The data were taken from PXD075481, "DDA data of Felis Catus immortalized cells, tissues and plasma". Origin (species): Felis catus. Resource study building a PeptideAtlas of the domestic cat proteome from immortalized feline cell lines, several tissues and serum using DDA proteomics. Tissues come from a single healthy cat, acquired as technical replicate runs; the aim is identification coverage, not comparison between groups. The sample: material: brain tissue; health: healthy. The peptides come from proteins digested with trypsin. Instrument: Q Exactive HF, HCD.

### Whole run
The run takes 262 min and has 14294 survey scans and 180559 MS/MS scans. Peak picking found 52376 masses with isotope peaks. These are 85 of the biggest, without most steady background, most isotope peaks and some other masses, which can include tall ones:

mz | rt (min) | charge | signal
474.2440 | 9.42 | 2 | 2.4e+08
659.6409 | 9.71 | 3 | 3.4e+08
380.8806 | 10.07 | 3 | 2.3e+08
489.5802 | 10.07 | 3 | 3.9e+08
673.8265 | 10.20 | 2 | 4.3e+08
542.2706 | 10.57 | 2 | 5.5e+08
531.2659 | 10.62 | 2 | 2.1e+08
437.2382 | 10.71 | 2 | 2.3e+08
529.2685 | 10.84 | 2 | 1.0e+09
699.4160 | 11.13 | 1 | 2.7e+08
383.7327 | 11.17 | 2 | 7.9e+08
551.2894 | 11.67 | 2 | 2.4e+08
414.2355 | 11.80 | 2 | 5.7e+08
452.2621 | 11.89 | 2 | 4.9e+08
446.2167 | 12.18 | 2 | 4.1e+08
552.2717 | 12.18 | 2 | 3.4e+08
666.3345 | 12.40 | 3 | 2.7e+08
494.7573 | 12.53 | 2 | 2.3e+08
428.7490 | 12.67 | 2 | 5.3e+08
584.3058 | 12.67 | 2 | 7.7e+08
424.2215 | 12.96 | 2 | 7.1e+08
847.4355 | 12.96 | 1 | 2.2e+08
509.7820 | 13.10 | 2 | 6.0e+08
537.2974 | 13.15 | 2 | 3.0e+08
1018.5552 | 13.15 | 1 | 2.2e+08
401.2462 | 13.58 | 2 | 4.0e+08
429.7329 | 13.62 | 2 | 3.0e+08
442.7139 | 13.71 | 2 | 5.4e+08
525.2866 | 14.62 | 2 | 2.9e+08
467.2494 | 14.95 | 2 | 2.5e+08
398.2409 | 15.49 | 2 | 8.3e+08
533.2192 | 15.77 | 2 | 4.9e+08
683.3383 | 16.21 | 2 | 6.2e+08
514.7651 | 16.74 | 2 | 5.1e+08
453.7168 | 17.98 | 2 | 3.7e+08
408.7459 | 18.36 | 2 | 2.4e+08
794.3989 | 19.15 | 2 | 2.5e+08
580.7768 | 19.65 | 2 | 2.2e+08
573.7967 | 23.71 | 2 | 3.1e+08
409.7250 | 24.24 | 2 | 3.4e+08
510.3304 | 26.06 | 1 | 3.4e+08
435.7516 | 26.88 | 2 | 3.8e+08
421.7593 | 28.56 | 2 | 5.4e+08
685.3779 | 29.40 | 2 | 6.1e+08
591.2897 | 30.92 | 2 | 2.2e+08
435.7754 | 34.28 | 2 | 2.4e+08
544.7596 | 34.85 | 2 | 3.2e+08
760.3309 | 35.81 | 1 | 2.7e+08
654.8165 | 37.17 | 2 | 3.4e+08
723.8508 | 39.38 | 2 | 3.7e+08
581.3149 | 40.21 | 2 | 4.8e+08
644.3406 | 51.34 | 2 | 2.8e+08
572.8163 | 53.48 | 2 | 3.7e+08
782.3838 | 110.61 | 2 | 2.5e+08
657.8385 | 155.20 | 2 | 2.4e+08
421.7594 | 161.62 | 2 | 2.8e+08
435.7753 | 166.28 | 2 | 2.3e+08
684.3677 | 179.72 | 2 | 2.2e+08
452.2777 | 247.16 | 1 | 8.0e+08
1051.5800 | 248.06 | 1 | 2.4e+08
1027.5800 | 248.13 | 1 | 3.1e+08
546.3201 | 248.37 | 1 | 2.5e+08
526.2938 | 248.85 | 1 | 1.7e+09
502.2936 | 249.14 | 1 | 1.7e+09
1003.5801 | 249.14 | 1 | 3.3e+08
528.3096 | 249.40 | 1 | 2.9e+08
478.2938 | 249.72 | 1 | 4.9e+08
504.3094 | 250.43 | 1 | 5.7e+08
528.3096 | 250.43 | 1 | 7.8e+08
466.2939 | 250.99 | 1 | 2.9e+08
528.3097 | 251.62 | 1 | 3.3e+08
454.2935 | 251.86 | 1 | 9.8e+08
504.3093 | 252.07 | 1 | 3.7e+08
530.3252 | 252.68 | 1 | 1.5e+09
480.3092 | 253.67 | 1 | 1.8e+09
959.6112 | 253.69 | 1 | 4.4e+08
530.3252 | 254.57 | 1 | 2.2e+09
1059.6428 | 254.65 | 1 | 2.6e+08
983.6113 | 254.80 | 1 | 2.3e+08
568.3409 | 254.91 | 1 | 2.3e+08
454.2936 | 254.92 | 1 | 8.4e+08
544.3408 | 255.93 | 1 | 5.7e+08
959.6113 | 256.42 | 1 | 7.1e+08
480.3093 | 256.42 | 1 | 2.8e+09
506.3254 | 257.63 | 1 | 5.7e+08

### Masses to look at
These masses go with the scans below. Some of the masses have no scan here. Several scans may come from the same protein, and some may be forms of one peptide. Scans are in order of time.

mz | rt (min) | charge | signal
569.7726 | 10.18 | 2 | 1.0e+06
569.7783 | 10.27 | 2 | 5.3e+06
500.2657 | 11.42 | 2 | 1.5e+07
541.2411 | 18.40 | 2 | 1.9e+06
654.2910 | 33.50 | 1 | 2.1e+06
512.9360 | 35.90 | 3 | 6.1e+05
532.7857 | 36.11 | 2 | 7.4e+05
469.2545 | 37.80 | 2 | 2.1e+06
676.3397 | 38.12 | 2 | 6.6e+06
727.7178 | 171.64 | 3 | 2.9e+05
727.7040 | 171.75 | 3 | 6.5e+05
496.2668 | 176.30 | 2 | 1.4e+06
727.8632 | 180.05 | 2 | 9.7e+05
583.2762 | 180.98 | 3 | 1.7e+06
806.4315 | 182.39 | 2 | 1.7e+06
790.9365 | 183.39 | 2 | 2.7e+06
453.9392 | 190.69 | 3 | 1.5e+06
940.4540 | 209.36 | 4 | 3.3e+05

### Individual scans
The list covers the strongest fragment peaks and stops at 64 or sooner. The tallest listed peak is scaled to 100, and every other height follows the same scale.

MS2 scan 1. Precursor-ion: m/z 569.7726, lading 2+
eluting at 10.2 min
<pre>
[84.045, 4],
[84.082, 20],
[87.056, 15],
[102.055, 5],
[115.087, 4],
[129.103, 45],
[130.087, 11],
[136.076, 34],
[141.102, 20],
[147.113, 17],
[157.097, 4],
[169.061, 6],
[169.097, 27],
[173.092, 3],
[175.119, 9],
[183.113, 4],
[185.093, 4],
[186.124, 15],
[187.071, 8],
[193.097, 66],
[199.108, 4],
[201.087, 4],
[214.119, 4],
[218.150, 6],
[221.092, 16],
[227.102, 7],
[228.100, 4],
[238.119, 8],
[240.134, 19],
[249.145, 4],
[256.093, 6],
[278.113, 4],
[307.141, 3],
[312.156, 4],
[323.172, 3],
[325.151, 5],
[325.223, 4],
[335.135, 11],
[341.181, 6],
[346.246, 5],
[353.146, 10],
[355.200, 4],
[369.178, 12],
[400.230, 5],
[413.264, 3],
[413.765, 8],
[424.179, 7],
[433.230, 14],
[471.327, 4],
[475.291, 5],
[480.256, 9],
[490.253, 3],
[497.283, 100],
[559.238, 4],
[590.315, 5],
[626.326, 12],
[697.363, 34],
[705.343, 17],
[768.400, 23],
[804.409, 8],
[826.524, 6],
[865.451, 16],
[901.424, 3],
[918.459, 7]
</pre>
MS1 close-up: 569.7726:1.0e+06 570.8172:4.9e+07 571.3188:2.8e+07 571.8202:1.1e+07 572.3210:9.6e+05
Putative peptide: EGSPAAEPPQR
Estimated confidence: 99%
Ion assignments: y4 497.283; y6 697.363; y7 768.400; int. PAA 240.134; y8 865.451; y8^2+ 433.230; y5 626.326; int. PAAE 369.178; b4-H2O 353.146; y4-NH3 480.256; y1 175.119; b2 187.071; b5-H2O 424.179; b3-H2O 256.093; b2-H2O 169.061; a1 102.055; y3 400.230; Imm-E-H2O 84.045; int. PPQ 323.172

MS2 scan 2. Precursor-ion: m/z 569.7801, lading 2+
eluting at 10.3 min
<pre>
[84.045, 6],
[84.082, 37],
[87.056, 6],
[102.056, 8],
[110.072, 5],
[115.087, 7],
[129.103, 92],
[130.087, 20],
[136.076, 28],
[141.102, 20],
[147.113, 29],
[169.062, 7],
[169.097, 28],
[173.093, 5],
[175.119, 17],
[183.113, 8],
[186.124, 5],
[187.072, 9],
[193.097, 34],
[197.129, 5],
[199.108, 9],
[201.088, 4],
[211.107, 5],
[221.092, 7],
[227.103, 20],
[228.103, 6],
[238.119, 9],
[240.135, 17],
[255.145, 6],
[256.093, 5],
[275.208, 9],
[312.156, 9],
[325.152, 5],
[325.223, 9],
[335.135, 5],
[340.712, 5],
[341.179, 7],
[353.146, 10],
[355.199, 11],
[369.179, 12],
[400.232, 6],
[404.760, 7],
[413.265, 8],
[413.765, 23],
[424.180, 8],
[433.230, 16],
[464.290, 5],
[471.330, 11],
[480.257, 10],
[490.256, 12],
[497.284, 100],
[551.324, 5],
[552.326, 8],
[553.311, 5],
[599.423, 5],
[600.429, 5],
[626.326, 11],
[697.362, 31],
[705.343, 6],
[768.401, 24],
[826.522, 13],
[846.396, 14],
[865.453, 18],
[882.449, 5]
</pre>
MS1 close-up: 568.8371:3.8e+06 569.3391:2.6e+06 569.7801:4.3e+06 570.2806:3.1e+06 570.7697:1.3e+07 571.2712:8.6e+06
The same precursor as scan 1 and at about the same time. Shared peaks include scan 1's y1, y3, y4, y5, y6, y7, y8 and y8^2+.
Putative peptide: EGSPAAEPPQR
Estimated confidence: 99%
Ion assignments: y4 497.284; y6 697.362; y7 768.401; y8 865.453; int. PAA 240.135; y1 175.119; y8^2+ 433.230; int. PAAE 369.179; y5 626.326; y4-NH3 480.257; b4-H2O 353.146; b2 187.072; a1 102.056; b5-H2O 424.180; b2-H2O 169.062; Imm-E-H2O 84.045; y3 400.232; b3-H2O 256.093

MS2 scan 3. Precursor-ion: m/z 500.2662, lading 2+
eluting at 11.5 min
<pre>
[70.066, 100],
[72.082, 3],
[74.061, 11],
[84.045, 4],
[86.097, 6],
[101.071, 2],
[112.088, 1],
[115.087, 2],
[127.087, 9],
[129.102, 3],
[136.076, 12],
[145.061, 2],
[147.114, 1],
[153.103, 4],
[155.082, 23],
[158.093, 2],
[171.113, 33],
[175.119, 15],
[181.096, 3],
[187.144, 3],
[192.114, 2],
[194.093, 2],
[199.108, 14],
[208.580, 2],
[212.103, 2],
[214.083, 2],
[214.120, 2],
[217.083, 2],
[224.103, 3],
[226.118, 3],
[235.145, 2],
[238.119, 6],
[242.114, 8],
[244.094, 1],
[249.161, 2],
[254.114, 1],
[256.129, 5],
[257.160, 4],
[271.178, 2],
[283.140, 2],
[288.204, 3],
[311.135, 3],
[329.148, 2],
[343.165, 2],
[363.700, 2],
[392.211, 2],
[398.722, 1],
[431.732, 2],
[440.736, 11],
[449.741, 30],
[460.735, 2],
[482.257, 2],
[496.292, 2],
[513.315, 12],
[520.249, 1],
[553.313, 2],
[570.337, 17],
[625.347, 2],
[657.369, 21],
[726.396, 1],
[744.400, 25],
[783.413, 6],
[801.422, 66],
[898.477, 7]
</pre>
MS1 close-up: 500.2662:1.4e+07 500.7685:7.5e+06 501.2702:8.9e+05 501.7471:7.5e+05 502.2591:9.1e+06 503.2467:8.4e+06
Putative peptide: TPGSSGPQLR
Estimated confidence: 99%
Ion assignments: Imm-P 70.066; y8 801.422; a2 171.113; y9^2+ 449.741; y7 744.400; int. PG 155.082; y6 657.369; y5 570.337; y1 175.119; b2 199.108; y4 513.315; a1 74.061; y9-H2O^2+ 440.736; int. PG-CO 127.087; int. PGS 242.114; y9 898.477; b3-H2O 238.119; Imm-L/I 86.097; y8-H2O 783.413; b3 256.129; Imm-Q-NH3 84.045; int. PQ 226.118; y2 288.204; int. PGS-H2O 224.103; b2-H2O 181.096; y1-NH3 158.093; int. GS 145.061; y5-NH3 553.313; y7-H2O^2+ 363.700; Imm-Q 101.071; int. PGSS 329.148; int. GPQ 283.140; y4-NH3 496.292; y2-NH3 271.178; b4 343.165; y8-H2O^2+ 392.211; y7-H2O 726.396; Imm-R-NH3 112.088

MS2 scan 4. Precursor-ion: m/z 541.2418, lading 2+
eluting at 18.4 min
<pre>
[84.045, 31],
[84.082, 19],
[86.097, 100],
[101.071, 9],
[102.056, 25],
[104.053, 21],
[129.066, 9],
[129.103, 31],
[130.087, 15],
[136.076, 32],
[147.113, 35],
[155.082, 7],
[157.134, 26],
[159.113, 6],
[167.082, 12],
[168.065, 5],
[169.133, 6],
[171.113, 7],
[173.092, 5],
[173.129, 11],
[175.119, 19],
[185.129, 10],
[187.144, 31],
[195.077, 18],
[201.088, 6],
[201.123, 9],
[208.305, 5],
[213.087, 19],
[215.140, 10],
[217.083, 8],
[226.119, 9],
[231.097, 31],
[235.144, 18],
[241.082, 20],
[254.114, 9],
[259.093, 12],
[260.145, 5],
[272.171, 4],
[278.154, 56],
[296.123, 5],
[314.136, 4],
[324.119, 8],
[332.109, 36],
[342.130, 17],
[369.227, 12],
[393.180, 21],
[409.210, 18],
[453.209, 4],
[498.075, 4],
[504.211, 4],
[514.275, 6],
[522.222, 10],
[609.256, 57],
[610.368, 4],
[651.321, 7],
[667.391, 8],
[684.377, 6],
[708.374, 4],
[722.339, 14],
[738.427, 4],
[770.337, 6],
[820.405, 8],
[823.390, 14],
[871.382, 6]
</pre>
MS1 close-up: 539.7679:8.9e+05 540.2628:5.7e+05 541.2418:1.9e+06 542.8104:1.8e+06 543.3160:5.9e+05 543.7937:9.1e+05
Putative peptide: EETLSEDMK
Estimated confidence: 99%
Ion assignments: Imm-L/I 86.097; y5 609.256; y2 278.154; int. SED 332.109; y1 147.113; y1-H2O 129.103; Imm-E-H2O 84.045; a2 231.097; int. TL-CO 187.144; a1 102.056; Imm-M 104.053; y3 393.180; b2-H2O 241.082; Imm-K-NH3 84.082; b3-H2O 342.130; y1-NH3 130.087; y6 722.339; y7 823.390; b2 259.093; int. LS-CO 173.129; y4 522.222; int. TL 215.140; int. LS 201.123; int. SE 217.083; y2-H2O 260.145; y5-H2O^2+ 296.123; y4-H2O 504.211

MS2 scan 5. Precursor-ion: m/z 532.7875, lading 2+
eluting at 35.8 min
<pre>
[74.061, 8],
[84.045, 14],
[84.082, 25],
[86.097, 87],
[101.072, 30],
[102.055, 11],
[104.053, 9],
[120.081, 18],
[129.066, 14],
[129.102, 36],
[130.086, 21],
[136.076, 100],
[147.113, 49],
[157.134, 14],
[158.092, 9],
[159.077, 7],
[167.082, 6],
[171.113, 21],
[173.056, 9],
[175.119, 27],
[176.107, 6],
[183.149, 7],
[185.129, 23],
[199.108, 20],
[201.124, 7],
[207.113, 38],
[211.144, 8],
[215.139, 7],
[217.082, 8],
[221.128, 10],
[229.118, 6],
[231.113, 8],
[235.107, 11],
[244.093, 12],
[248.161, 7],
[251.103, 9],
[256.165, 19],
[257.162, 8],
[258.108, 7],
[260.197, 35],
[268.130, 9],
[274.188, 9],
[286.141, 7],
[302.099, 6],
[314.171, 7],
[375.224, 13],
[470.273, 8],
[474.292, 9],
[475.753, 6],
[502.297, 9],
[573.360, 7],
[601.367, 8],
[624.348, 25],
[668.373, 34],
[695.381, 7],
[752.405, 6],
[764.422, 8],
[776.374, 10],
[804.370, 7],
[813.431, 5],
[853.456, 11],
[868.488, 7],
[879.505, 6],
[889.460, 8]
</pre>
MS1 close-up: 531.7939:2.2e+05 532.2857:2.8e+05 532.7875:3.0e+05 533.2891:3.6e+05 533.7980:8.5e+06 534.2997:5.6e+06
Putative peptide: YAQEVVDLK
Estimated confidence: 99%
Ion assignments: Imm-Y 136.076; Imm-L/I 86.097; y1 147.113; a2 207.113; y1-H2O 129.102; y2 260.197; Imm-Q 101.072; Imm-K-NH3 84.082; y1-NH3 130.086; Imm-E-H2O 84.045; y3 375.224; Imm-E 102.055; b2 235.107; y4 474.292; y5 573.360; int. VVD 314.171; y7-NH3 813.431
Likely also present: ALALAPGPPTR (2+), giving y1 175.119; b2 185.129; b3 256.165; y4 470.273; y6 624.348; y7 695.381; y9 879.505

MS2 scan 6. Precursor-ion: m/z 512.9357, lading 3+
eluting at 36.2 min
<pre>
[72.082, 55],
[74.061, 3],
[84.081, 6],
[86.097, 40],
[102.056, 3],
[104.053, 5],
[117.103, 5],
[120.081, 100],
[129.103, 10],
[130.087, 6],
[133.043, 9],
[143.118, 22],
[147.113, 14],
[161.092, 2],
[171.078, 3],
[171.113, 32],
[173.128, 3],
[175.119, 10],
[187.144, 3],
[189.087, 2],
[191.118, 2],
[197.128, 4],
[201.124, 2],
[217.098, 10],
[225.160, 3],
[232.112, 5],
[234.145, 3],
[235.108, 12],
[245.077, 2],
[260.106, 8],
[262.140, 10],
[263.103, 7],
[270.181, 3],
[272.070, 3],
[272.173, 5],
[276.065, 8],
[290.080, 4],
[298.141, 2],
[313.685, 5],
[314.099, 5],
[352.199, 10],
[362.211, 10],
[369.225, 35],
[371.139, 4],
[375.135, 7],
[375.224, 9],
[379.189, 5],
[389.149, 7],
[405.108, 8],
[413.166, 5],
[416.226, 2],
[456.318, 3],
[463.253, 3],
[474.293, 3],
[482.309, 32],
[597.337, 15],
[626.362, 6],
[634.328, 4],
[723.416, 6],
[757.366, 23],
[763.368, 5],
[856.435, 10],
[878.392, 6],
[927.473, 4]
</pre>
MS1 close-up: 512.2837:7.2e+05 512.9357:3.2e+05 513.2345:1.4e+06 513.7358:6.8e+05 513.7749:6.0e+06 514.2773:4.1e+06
Putative peptide: TSTGSAAVSAAAVATGSK
Estimated confidence: 60%
Close rivals: another sequence or form (40%)
Ion assignments: Imm-V 72.082; y1 147.113; a3 262.140; y1-H2O 129.103; Imm-K-NH3 84.081; y1-NH3 130.087; y5 463.253; y2 234.145; y1^2+ 74.061; b2-H2O 171.078; b2 189.087; a2 161.092
Likely also present: FDEC[Carbamidomethyl]VLDK (2+), giving b2 263.103; y3 375.224; y4 474.293; y5 634.328; y6 763.368; y7 878.392

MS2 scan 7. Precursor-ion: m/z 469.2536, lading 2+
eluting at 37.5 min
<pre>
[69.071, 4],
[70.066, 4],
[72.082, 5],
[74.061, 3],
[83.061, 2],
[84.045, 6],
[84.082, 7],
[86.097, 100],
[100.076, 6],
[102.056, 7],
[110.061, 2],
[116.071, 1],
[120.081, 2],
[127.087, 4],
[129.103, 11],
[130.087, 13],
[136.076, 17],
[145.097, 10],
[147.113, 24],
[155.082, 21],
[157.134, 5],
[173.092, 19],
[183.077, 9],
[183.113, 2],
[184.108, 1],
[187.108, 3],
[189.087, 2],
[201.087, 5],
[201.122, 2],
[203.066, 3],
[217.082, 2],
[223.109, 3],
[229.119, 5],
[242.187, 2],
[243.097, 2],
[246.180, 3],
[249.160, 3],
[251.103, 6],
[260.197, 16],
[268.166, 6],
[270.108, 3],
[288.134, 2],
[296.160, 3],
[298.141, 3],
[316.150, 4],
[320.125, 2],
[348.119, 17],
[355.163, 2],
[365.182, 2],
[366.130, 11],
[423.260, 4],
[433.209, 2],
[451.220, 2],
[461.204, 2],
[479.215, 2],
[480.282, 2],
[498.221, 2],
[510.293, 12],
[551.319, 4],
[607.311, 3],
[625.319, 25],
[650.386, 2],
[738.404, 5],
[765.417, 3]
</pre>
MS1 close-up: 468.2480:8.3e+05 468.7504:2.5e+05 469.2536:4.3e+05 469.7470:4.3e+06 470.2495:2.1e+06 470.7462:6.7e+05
Putative peptide: ATDVASFVK
Estimated confidence: 99%
Ion assignments: y1 147.113; b2-H2O 155.082; b2 173.092; y1-NH3 130.087; y1-H2O 129.103; a2 145.097; Imm-K-NH3 84.082; Imm-V 72.082; int. TDV 316.150; y5 551.319; Imm-T 74.061; y2 246.180; b3-H2O 270.108; int. TDV-H2O 298.141; y7 765.417; y6 650.386; Imm-F 120.081; y4 480.282

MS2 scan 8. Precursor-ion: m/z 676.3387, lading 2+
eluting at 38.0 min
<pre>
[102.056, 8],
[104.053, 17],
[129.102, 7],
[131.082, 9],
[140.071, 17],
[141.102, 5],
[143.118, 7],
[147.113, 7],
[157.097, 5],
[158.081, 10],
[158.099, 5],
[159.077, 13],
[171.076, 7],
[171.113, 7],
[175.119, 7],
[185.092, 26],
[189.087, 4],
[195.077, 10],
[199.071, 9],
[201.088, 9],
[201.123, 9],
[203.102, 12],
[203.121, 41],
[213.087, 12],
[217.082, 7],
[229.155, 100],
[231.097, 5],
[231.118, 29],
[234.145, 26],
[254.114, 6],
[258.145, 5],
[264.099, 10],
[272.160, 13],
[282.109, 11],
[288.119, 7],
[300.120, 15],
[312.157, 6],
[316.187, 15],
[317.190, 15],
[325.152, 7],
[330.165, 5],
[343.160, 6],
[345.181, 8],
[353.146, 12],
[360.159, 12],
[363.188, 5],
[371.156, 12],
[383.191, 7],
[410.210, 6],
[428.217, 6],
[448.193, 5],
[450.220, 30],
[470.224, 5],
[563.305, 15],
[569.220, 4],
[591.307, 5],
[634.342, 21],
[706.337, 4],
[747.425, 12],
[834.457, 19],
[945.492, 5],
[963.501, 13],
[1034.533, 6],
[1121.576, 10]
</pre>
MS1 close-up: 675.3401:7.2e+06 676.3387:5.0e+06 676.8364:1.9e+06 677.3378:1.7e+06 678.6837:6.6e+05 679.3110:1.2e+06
Putative peptide: ETSAESLALSESK
Estimated confidence: 99%
Ion assignments: y4 450.220; y2 234.145; y6 634.342; y8 834.457; y5 563.305; b3-H2O 300.120; int. SLA 272.160; y9 963.501; b2-H2O 213.087; a2 203.102; y7 747.425; b4-H2O 371.156; y11 1121.576; a1 102.056; y3-H2O 345.181; y1 147.113; y1-H2O 129.102; int. SAE 288.119; int. ESL-H2O 312.157; y10 1034.533; y3 363.188; int. ESL 330.165; b2 231.097; y9-H2O 945.492

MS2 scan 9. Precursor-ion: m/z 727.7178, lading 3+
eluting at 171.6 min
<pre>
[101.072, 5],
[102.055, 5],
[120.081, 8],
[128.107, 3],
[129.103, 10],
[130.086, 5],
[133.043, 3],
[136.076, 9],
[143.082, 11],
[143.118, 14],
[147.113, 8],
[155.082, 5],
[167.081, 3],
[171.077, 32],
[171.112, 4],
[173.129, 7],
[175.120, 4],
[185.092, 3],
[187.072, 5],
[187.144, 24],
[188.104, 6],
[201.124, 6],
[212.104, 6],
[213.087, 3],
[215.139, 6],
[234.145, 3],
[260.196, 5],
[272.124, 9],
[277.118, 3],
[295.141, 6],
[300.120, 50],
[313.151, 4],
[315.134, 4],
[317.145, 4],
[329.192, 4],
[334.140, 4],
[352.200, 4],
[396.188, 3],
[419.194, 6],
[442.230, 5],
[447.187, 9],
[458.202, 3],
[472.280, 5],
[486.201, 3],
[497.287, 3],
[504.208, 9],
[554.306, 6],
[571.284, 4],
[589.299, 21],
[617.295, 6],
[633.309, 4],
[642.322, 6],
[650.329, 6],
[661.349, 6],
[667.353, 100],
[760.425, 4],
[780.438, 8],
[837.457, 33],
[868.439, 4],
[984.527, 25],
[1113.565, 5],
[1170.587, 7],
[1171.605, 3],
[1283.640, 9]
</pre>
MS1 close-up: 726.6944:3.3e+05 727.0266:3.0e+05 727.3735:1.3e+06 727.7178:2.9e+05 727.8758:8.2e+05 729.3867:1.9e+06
Putative peptide: GPSSLEPSIPNTAAVVGEQISK
Estimated confidence: 90%
Ion assignments: y10-NH3 984.527; y1-H2O 129.103; y1 147.113; y6 661.349; y1-NH3 130.086; Imm-Q 101.072; Imm-E 102.055; b2 155.082; b5 442.230; y7 760.425; b9 868.439; y2 234.145

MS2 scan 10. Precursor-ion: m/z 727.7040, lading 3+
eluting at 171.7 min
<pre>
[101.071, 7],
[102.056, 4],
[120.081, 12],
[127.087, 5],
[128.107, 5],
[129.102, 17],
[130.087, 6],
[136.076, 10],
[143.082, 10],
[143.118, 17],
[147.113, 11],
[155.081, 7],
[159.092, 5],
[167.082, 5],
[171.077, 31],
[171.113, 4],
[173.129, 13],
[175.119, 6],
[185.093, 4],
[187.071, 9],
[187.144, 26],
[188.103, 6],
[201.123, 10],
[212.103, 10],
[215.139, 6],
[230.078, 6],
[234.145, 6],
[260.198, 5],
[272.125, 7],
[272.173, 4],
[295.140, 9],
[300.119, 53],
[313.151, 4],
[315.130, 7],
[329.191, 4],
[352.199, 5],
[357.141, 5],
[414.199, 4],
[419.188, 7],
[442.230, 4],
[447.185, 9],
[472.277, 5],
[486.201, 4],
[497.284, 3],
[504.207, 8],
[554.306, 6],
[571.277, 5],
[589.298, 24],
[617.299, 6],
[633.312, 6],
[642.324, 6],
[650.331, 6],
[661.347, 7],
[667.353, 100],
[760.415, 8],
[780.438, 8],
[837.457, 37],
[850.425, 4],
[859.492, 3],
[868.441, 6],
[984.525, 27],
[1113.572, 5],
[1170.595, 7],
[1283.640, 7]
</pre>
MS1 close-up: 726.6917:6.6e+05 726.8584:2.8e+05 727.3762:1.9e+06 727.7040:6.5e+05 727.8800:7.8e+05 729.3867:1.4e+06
Same precursor as scan 9 and at about the same time. The peaks in common include that scan's b2, b5, b9, y1, y2, y6 and y7.
Putative peptide: GPSSLEPSIPNTAAVVGEQISK
Estimated confidence: 90%
Ion assignments: y10-NH3 984.525; y1-H2O 129.102; y1 147.113; y7 760.415; y6 661.347; Imm-Q 101.071; b2 155.081; y2 234.145; y1-NH3 130.087; b9 868.441; b6 571.277; a2 127.087; Imm-E 102.056; b9-H2O 850.425; b5 442.230; y8 859.492

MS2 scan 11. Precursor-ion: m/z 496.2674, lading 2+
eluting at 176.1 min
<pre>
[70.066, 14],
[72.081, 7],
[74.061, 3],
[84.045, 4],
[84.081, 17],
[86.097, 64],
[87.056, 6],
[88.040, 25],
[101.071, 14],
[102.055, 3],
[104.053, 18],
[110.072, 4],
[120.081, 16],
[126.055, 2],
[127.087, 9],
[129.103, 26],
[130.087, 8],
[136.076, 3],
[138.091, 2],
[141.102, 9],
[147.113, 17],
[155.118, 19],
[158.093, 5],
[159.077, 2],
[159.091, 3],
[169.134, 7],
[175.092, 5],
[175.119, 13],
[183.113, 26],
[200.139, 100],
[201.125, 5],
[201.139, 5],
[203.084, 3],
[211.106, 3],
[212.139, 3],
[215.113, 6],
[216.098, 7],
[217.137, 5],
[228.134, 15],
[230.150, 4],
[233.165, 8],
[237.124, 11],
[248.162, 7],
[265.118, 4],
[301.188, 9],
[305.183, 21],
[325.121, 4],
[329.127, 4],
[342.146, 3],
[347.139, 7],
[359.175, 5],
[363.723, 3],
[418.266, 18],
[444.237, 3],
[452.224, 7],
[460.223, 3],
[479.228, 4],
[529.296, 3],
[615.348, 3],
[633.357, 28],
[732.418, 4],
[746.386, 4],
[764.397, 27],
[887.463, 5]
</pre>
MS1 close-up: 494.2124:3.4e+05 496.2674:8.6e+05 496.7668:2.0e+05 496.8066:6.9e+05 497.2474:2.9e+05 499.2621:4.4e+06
Putative peptide: NLMSQLGTK
Estimated confidence: 99%
Ion assignments: a2 200.139; Imm-L/I 86.097; y6 633.357; y7 764.397; y1-H2O 129.103; y3 305.183; Imm-M 104.053; y4 418.266; Imm-K-NH3 84.081; y1 147.113; b2 228.134; Imm-Q 101.071; y1-NH3 130.087; y2 248.162; int. SQ 216.098; int. MSQ 347.139; a1 87.056; y4-NH3^2+ 201.125; b3 359.175; Imm-Q-NH3 84.045; y7-H2O 746.386; int. MSQ-H2O 329.127; y2-H2O 230.150; y5-NH3 529.296; b3-NH3 342.146; y6-H2O 615.348; Imm-T 74.061; int. LMSQ 460.223; b2-NH3 211.106; int. GT 159.077

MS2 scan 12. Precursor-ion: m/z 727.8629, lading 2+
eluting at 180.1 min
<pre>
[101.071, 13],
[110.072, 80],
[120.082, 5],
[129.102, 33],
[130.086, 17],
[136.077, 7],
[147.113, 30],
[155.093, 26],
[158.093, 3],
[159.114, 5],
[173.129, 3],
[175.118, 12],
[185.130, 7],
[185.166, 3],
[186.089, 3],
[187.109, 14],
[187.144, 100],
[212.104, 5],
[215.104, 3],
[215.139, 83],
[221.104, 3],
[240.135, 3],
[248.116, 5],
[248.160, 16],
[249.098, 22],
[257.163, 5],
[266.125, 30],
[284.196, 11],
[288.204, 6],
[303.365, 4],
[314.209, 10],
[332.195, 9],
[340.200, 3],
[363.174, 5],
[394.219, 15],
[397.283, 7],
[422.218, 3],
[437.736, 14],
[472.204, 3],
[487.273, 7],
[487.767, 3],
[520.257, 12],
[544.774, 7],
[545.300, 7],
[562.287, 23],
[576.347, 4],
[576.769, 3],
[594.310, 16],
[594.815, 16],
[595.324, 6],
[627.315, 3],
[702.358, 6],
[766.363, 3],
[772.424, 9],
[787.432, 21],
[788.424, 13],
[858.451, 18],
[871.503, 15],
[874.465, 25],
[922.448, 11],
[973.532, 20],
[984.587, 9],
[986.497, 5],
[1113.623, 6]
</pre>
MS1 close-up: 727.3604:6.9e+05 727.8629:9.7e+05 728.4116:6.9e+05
Putative peptide: no confident match

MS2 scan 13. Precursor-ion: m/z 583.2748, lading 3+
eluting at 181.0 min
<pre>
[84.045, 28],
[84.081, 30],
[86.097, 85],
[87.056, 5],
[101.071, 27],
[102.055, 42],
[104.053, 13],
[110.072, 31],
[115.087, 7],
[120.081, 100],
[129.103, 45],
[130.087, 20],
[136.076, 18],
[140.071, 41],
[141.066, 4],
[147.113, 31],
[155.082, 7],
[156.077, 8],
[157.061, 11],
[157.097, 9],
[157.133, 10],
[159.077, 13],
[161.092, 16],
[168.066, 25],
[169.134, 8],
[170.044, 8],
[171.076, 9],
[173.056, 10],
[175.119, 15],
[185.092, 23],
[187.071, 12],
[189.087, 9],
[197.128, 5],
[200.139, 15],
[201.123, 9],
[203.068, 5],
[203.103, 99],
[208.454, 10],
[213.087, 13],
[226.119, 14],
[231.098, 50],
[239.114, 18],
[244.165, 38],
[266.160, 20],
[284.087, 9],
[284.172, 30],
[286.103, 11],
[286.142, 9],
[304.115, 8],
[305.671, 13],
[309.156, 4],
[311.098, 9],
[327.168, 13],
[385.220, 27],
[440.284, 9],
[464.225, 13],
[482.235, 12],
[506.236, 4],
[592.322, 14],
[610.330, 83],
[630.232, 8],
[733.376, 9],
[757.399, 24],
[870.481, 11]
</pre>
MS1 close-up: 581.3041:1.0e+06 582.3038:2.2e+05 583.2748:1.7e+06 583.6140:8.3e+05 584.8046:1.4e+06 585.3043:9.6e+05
Putative peptide: TEGDSSATELFPQTHK
Estimated confidence: 90%
Ion assignments: Imm-F 120.081; a2 203.103; Imm-L/I 86.097; y5 610.330; b2 231.098; y1-H2O 129.103; Imm-E 102.055; y1 147.113; Imm-H 110.072; y2 284.172; Imm-K-NH3 84.081; Imm-E-H2O 84.045; Imm-Q 101.071; y3 385.220; y6 757.399; y1-NH3 130.087; y2-H2O 266.160; int. TH 239.114; int. PQ 226.119; y5-H2O 592.322; int. PQTH 464.225; int. PQT 327.168; int. SA 159.077; b2-H2O 213.087; y5^2+ 305.671; int. EG 187.071; y7 870.481; int. GD 173.056; b7-H2O 630.232; int. DS 203.068; int. SA-H2O 141.066; int. PQT-H2O 309.156

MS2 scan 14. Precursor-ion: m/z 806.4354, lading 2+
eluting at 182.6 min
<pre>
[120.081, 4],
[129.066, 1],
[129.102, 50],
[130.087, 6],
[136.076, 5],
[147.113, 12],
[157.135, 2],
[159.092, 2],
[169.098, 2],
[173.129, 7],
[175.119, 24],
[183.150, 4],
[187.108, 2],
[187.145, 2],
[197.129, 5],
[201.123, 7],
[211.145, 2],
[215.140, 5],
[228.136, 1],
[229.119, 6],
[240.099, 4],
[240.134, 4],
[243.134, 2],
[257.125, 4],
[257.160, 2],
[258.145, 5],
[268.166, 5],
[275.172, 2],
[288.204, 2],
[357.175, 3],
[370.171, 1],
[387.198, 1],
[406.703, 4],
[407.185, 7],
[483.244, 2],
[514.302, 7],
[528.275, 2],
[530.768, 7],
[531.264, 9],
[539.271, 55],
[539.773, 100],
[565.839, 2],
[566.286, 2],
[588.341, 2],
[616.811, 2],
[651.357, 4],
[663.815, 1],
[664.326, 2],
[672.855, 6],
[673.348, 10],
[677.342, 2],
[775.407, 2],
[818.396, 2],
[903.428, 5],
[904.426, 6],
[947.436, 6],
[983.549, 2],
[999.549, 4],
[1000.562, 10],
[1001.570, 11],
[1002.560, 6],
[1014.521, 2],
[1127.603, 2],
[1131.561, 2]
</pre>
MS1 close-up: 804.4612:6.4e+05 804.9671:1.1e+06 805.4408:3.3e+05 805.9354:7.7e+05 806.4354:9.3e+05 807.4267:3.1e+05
Putative peptide: VEQQLSHLDSSLQK
Estimated confidence: 75%
Close rivals: another sequence or form (25%)
Ion assignments: y1-H2O 129.102; y1 147.113; a2 201.123; b2 229.119; y1-NH3 130.087; y2-NH3 258.145; b3 357.175; y9 1014.521; y2 275.172; y2-H2O 257.160; y10 1127.603; y6 677.342; y7-NH3^2+ 387.198

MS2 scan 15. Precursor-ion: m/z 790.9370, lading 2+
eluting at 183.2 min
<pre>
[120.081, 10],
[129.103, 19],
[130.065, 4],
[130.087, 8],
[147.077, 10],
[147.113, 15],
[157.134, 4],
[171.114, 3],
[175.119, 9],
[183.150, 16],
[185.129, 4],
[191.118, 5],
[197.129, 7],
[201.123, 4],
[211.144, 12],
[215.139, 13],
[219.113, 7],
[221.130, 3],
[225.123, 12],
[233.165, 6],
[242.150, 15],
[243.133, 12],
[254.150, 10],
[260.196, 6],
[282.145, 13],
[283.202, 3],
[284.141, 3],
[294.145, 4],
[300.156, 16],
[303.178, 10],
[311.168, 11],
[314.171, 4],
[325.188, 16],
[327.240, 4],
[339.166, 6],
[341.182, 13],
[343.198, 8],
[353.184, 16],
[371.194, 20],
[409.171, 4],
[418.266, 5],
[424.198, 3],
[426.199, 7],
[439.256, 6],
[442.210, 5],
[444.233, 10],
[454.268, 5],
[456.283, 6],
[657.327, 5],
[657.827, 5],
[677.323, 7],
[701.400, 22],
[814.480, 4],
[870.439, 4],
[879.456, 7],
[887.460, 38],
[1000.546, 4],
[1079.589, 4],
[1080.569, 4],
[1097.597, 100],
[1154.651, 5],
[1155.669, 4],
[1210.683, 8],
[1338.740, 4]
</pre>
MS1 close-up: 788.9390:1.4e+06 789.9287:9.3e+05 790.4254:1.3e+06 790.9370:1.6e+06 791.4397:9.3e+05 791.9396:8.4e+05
Putative peptide: ELGALPLPLSASEQR
Estimated confidence: 99%
Ion assignments: y10 1097.597; y8 887.460; b4 371.194; b3 300.156; int. LP-CO 183.150; b4-H2O 353.184; int. LGA 242.150; a2 215.139; b3-H2O 282.145; b2-H2O 225.123; int. LP 211.144; b2 243.133; y2 303.178; y8^2+ 444.233; y1 175.119; a4 343.198; y11 1210.683; y6 677.323; y13 1338.740; y10-NH3 1080.569; int. LS 201.123; y9 1000.546; y8-NH3 870.439; y10-H2O 1079.589; int. AL 185.129; int. AL-CO 157.134; int. LG 171.114

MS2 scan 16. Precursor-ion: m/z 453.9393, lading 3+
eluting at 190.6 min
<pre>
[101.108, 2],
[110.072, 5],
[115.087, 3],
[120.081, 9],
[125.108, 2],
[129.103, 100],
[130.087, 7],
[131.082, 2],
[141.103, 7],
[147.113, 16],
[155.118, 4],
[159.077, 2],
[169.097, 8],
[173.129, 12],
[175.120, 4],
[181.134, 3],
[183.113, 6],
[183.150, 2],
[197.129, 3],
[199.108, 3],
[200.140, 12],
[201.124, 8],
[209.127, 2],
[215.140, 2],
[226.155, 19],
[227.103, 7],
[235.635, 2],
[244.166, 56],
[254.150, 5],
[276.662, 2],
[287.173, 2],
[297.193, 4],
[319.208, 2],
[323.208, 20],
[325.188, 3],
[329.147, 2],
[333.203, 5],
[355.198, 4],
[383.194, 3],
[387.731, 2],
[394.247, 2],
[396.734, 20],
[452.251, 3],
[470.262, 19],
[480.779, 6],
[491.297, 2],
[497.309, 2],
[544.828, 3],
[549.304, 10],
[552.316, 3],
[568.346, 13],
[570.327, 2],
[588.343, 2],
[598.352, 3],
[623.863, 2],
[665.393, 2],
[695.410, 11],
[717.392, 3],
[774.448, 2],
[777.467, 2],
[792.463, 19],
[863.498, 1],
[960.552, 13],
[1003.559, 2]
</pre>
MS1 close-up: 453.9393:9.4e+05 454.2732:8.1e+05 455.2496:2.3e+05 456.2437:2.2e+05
Putative peptide: unassigned

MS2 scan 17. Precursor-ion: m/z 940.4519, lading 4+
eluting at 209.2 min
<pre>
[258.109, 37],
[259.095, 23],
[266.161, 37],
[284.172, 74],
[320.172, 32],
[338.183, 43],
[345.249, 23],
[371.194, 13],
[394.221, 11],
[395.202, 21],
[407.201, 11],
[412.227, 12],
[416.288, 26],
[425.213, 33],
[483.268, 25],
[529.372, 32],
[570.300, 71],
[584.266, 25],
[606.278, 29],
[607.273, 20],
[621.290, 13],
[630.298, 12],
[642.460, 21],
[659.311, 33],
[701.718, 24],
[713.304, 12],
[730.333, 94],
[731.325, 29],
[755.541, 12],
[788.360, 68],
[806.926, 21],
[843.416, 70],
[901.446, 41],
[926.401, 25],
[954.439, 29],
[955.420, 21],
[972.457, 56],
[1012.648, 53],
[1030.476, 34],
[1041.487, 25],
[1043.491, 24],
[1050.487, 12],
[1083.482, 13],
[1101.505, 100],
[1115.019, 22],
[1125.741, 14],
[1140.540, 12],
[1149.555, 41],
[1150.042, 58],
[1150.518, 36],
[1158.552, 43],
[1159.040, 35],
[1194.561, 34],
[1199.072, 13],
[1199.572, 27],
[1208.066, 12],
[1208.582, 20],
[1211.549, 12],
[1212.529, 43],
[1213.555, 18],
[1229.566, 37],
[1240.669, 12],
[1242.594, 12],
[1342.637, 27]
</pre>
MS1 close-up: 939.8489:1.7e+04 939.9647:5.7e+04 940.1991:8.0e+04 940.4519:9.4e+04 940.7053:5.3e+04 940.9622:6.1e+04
Putative peptide: ISHSYAEIEQTIALDHSEGFSVLQEELC[Carbamidomethyl]SAQHK isolated at M+2
Estimated confidence: 99%
Ion assignments: y9 1101.505; y6 730.333; y2 284.172; y5 570.300; y7 843.416; b7 788.360; b21-NH3^2+ 1150.042; y8 972.457; b3 338.183; b10 1158.552; y10-NH3 1212.529; b21-H2O^2+ 1149.555; b8 901.446; int. EQ 258.109; y2-H2O 266.161; y10 1229.566; b9 1030.476; b6 659.311; b4 425.213; b3-H2O 320.172; y10-H2O^2+ 606.278; y8-H2O 954.439; b22-NH3^2+ 1199.572; y11 1342.637; y4 483.268; b19^2+ 1041.487; y18^2+ 1043.491; b20^2+ 1115.019; y3-NH3 395.202; y8-NH3 955.420; y16^3+ 621.290; y9-H2O 1083.482; int. IEQ 371.194; b22-H2O^2+ 1199.072; b22^2+ 1208.066; y10-H2O 1211.549; y3 412.227; y30^3+ 1140.540; b11^2+ 630.298; y6-NH3 713.304; b4-H2O 407.201; y3-H2O 394.221

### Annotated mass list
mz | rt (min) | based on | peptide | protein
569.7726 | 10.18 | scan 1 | EGSPAAEPPQR | ANK2
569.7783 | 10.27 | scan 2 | EGSPAAEPPQR | ANK2
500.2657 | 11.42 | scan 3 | TPGSSGPQLR | STX12
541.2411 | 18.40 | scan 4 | EETLSEDMK | ANK2
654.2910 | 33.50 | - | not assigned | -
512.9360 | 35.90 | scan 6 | TSTGSAAVSAAAVATGSK (uncertain) | CLIP2, if the peptide is right
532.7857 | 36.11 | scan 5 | YAQEVVDLK | CLIP2
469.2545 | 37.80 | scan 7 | ATDVASFVK | MAP2K6
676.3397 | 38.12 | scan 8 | ETSAESLALSESK | ANK2
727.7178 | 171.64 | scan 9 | GPSSLEPSIPNTAAVVGEQISK | ANK2
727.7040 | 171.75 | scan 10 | GPSSLEPSIPNTAAVVGEQISK | ANK2
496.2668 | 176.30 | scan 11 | NLMSQLGTK | STX12
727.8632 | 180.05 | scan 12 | not assigned | -
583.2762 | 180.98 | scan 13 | TEGDSSATELFPQTHK | ANK2
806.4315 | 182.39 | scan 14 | VEQQLSHLDSSLQK (uncertain) | ANK2, if the peptide is right
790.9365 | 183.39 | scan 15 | ELGALPLPLSASEQR | STX12
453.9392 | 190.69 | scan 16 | not assigned | -
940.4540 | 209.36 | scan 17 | ISHSYAEIEQTIALDHSEGFSVLQEELC[Carbamidomethyl]SAQHK isolated at M+2 | ANK2

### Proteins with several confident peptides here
- Scans 1, 2, 4, 8, 9, 10, 13 and 17: 6 peptides of Ankyrin 2 (ANK2, A0ABI7XZ37). These scans cover residues 3040-3061, 3169-3201, 3689-3721 and 3760-3775 of its 4077 residues. Scan 14 may belong here too.
- Scans 3, 11 and 15: 3 peptides of t-SNARE coiled-coil homology domain-containing protein (STX12, A0ABI7YZ35). These scans cover residues 11-20, 45-53 and 83-97 of its 274 residues.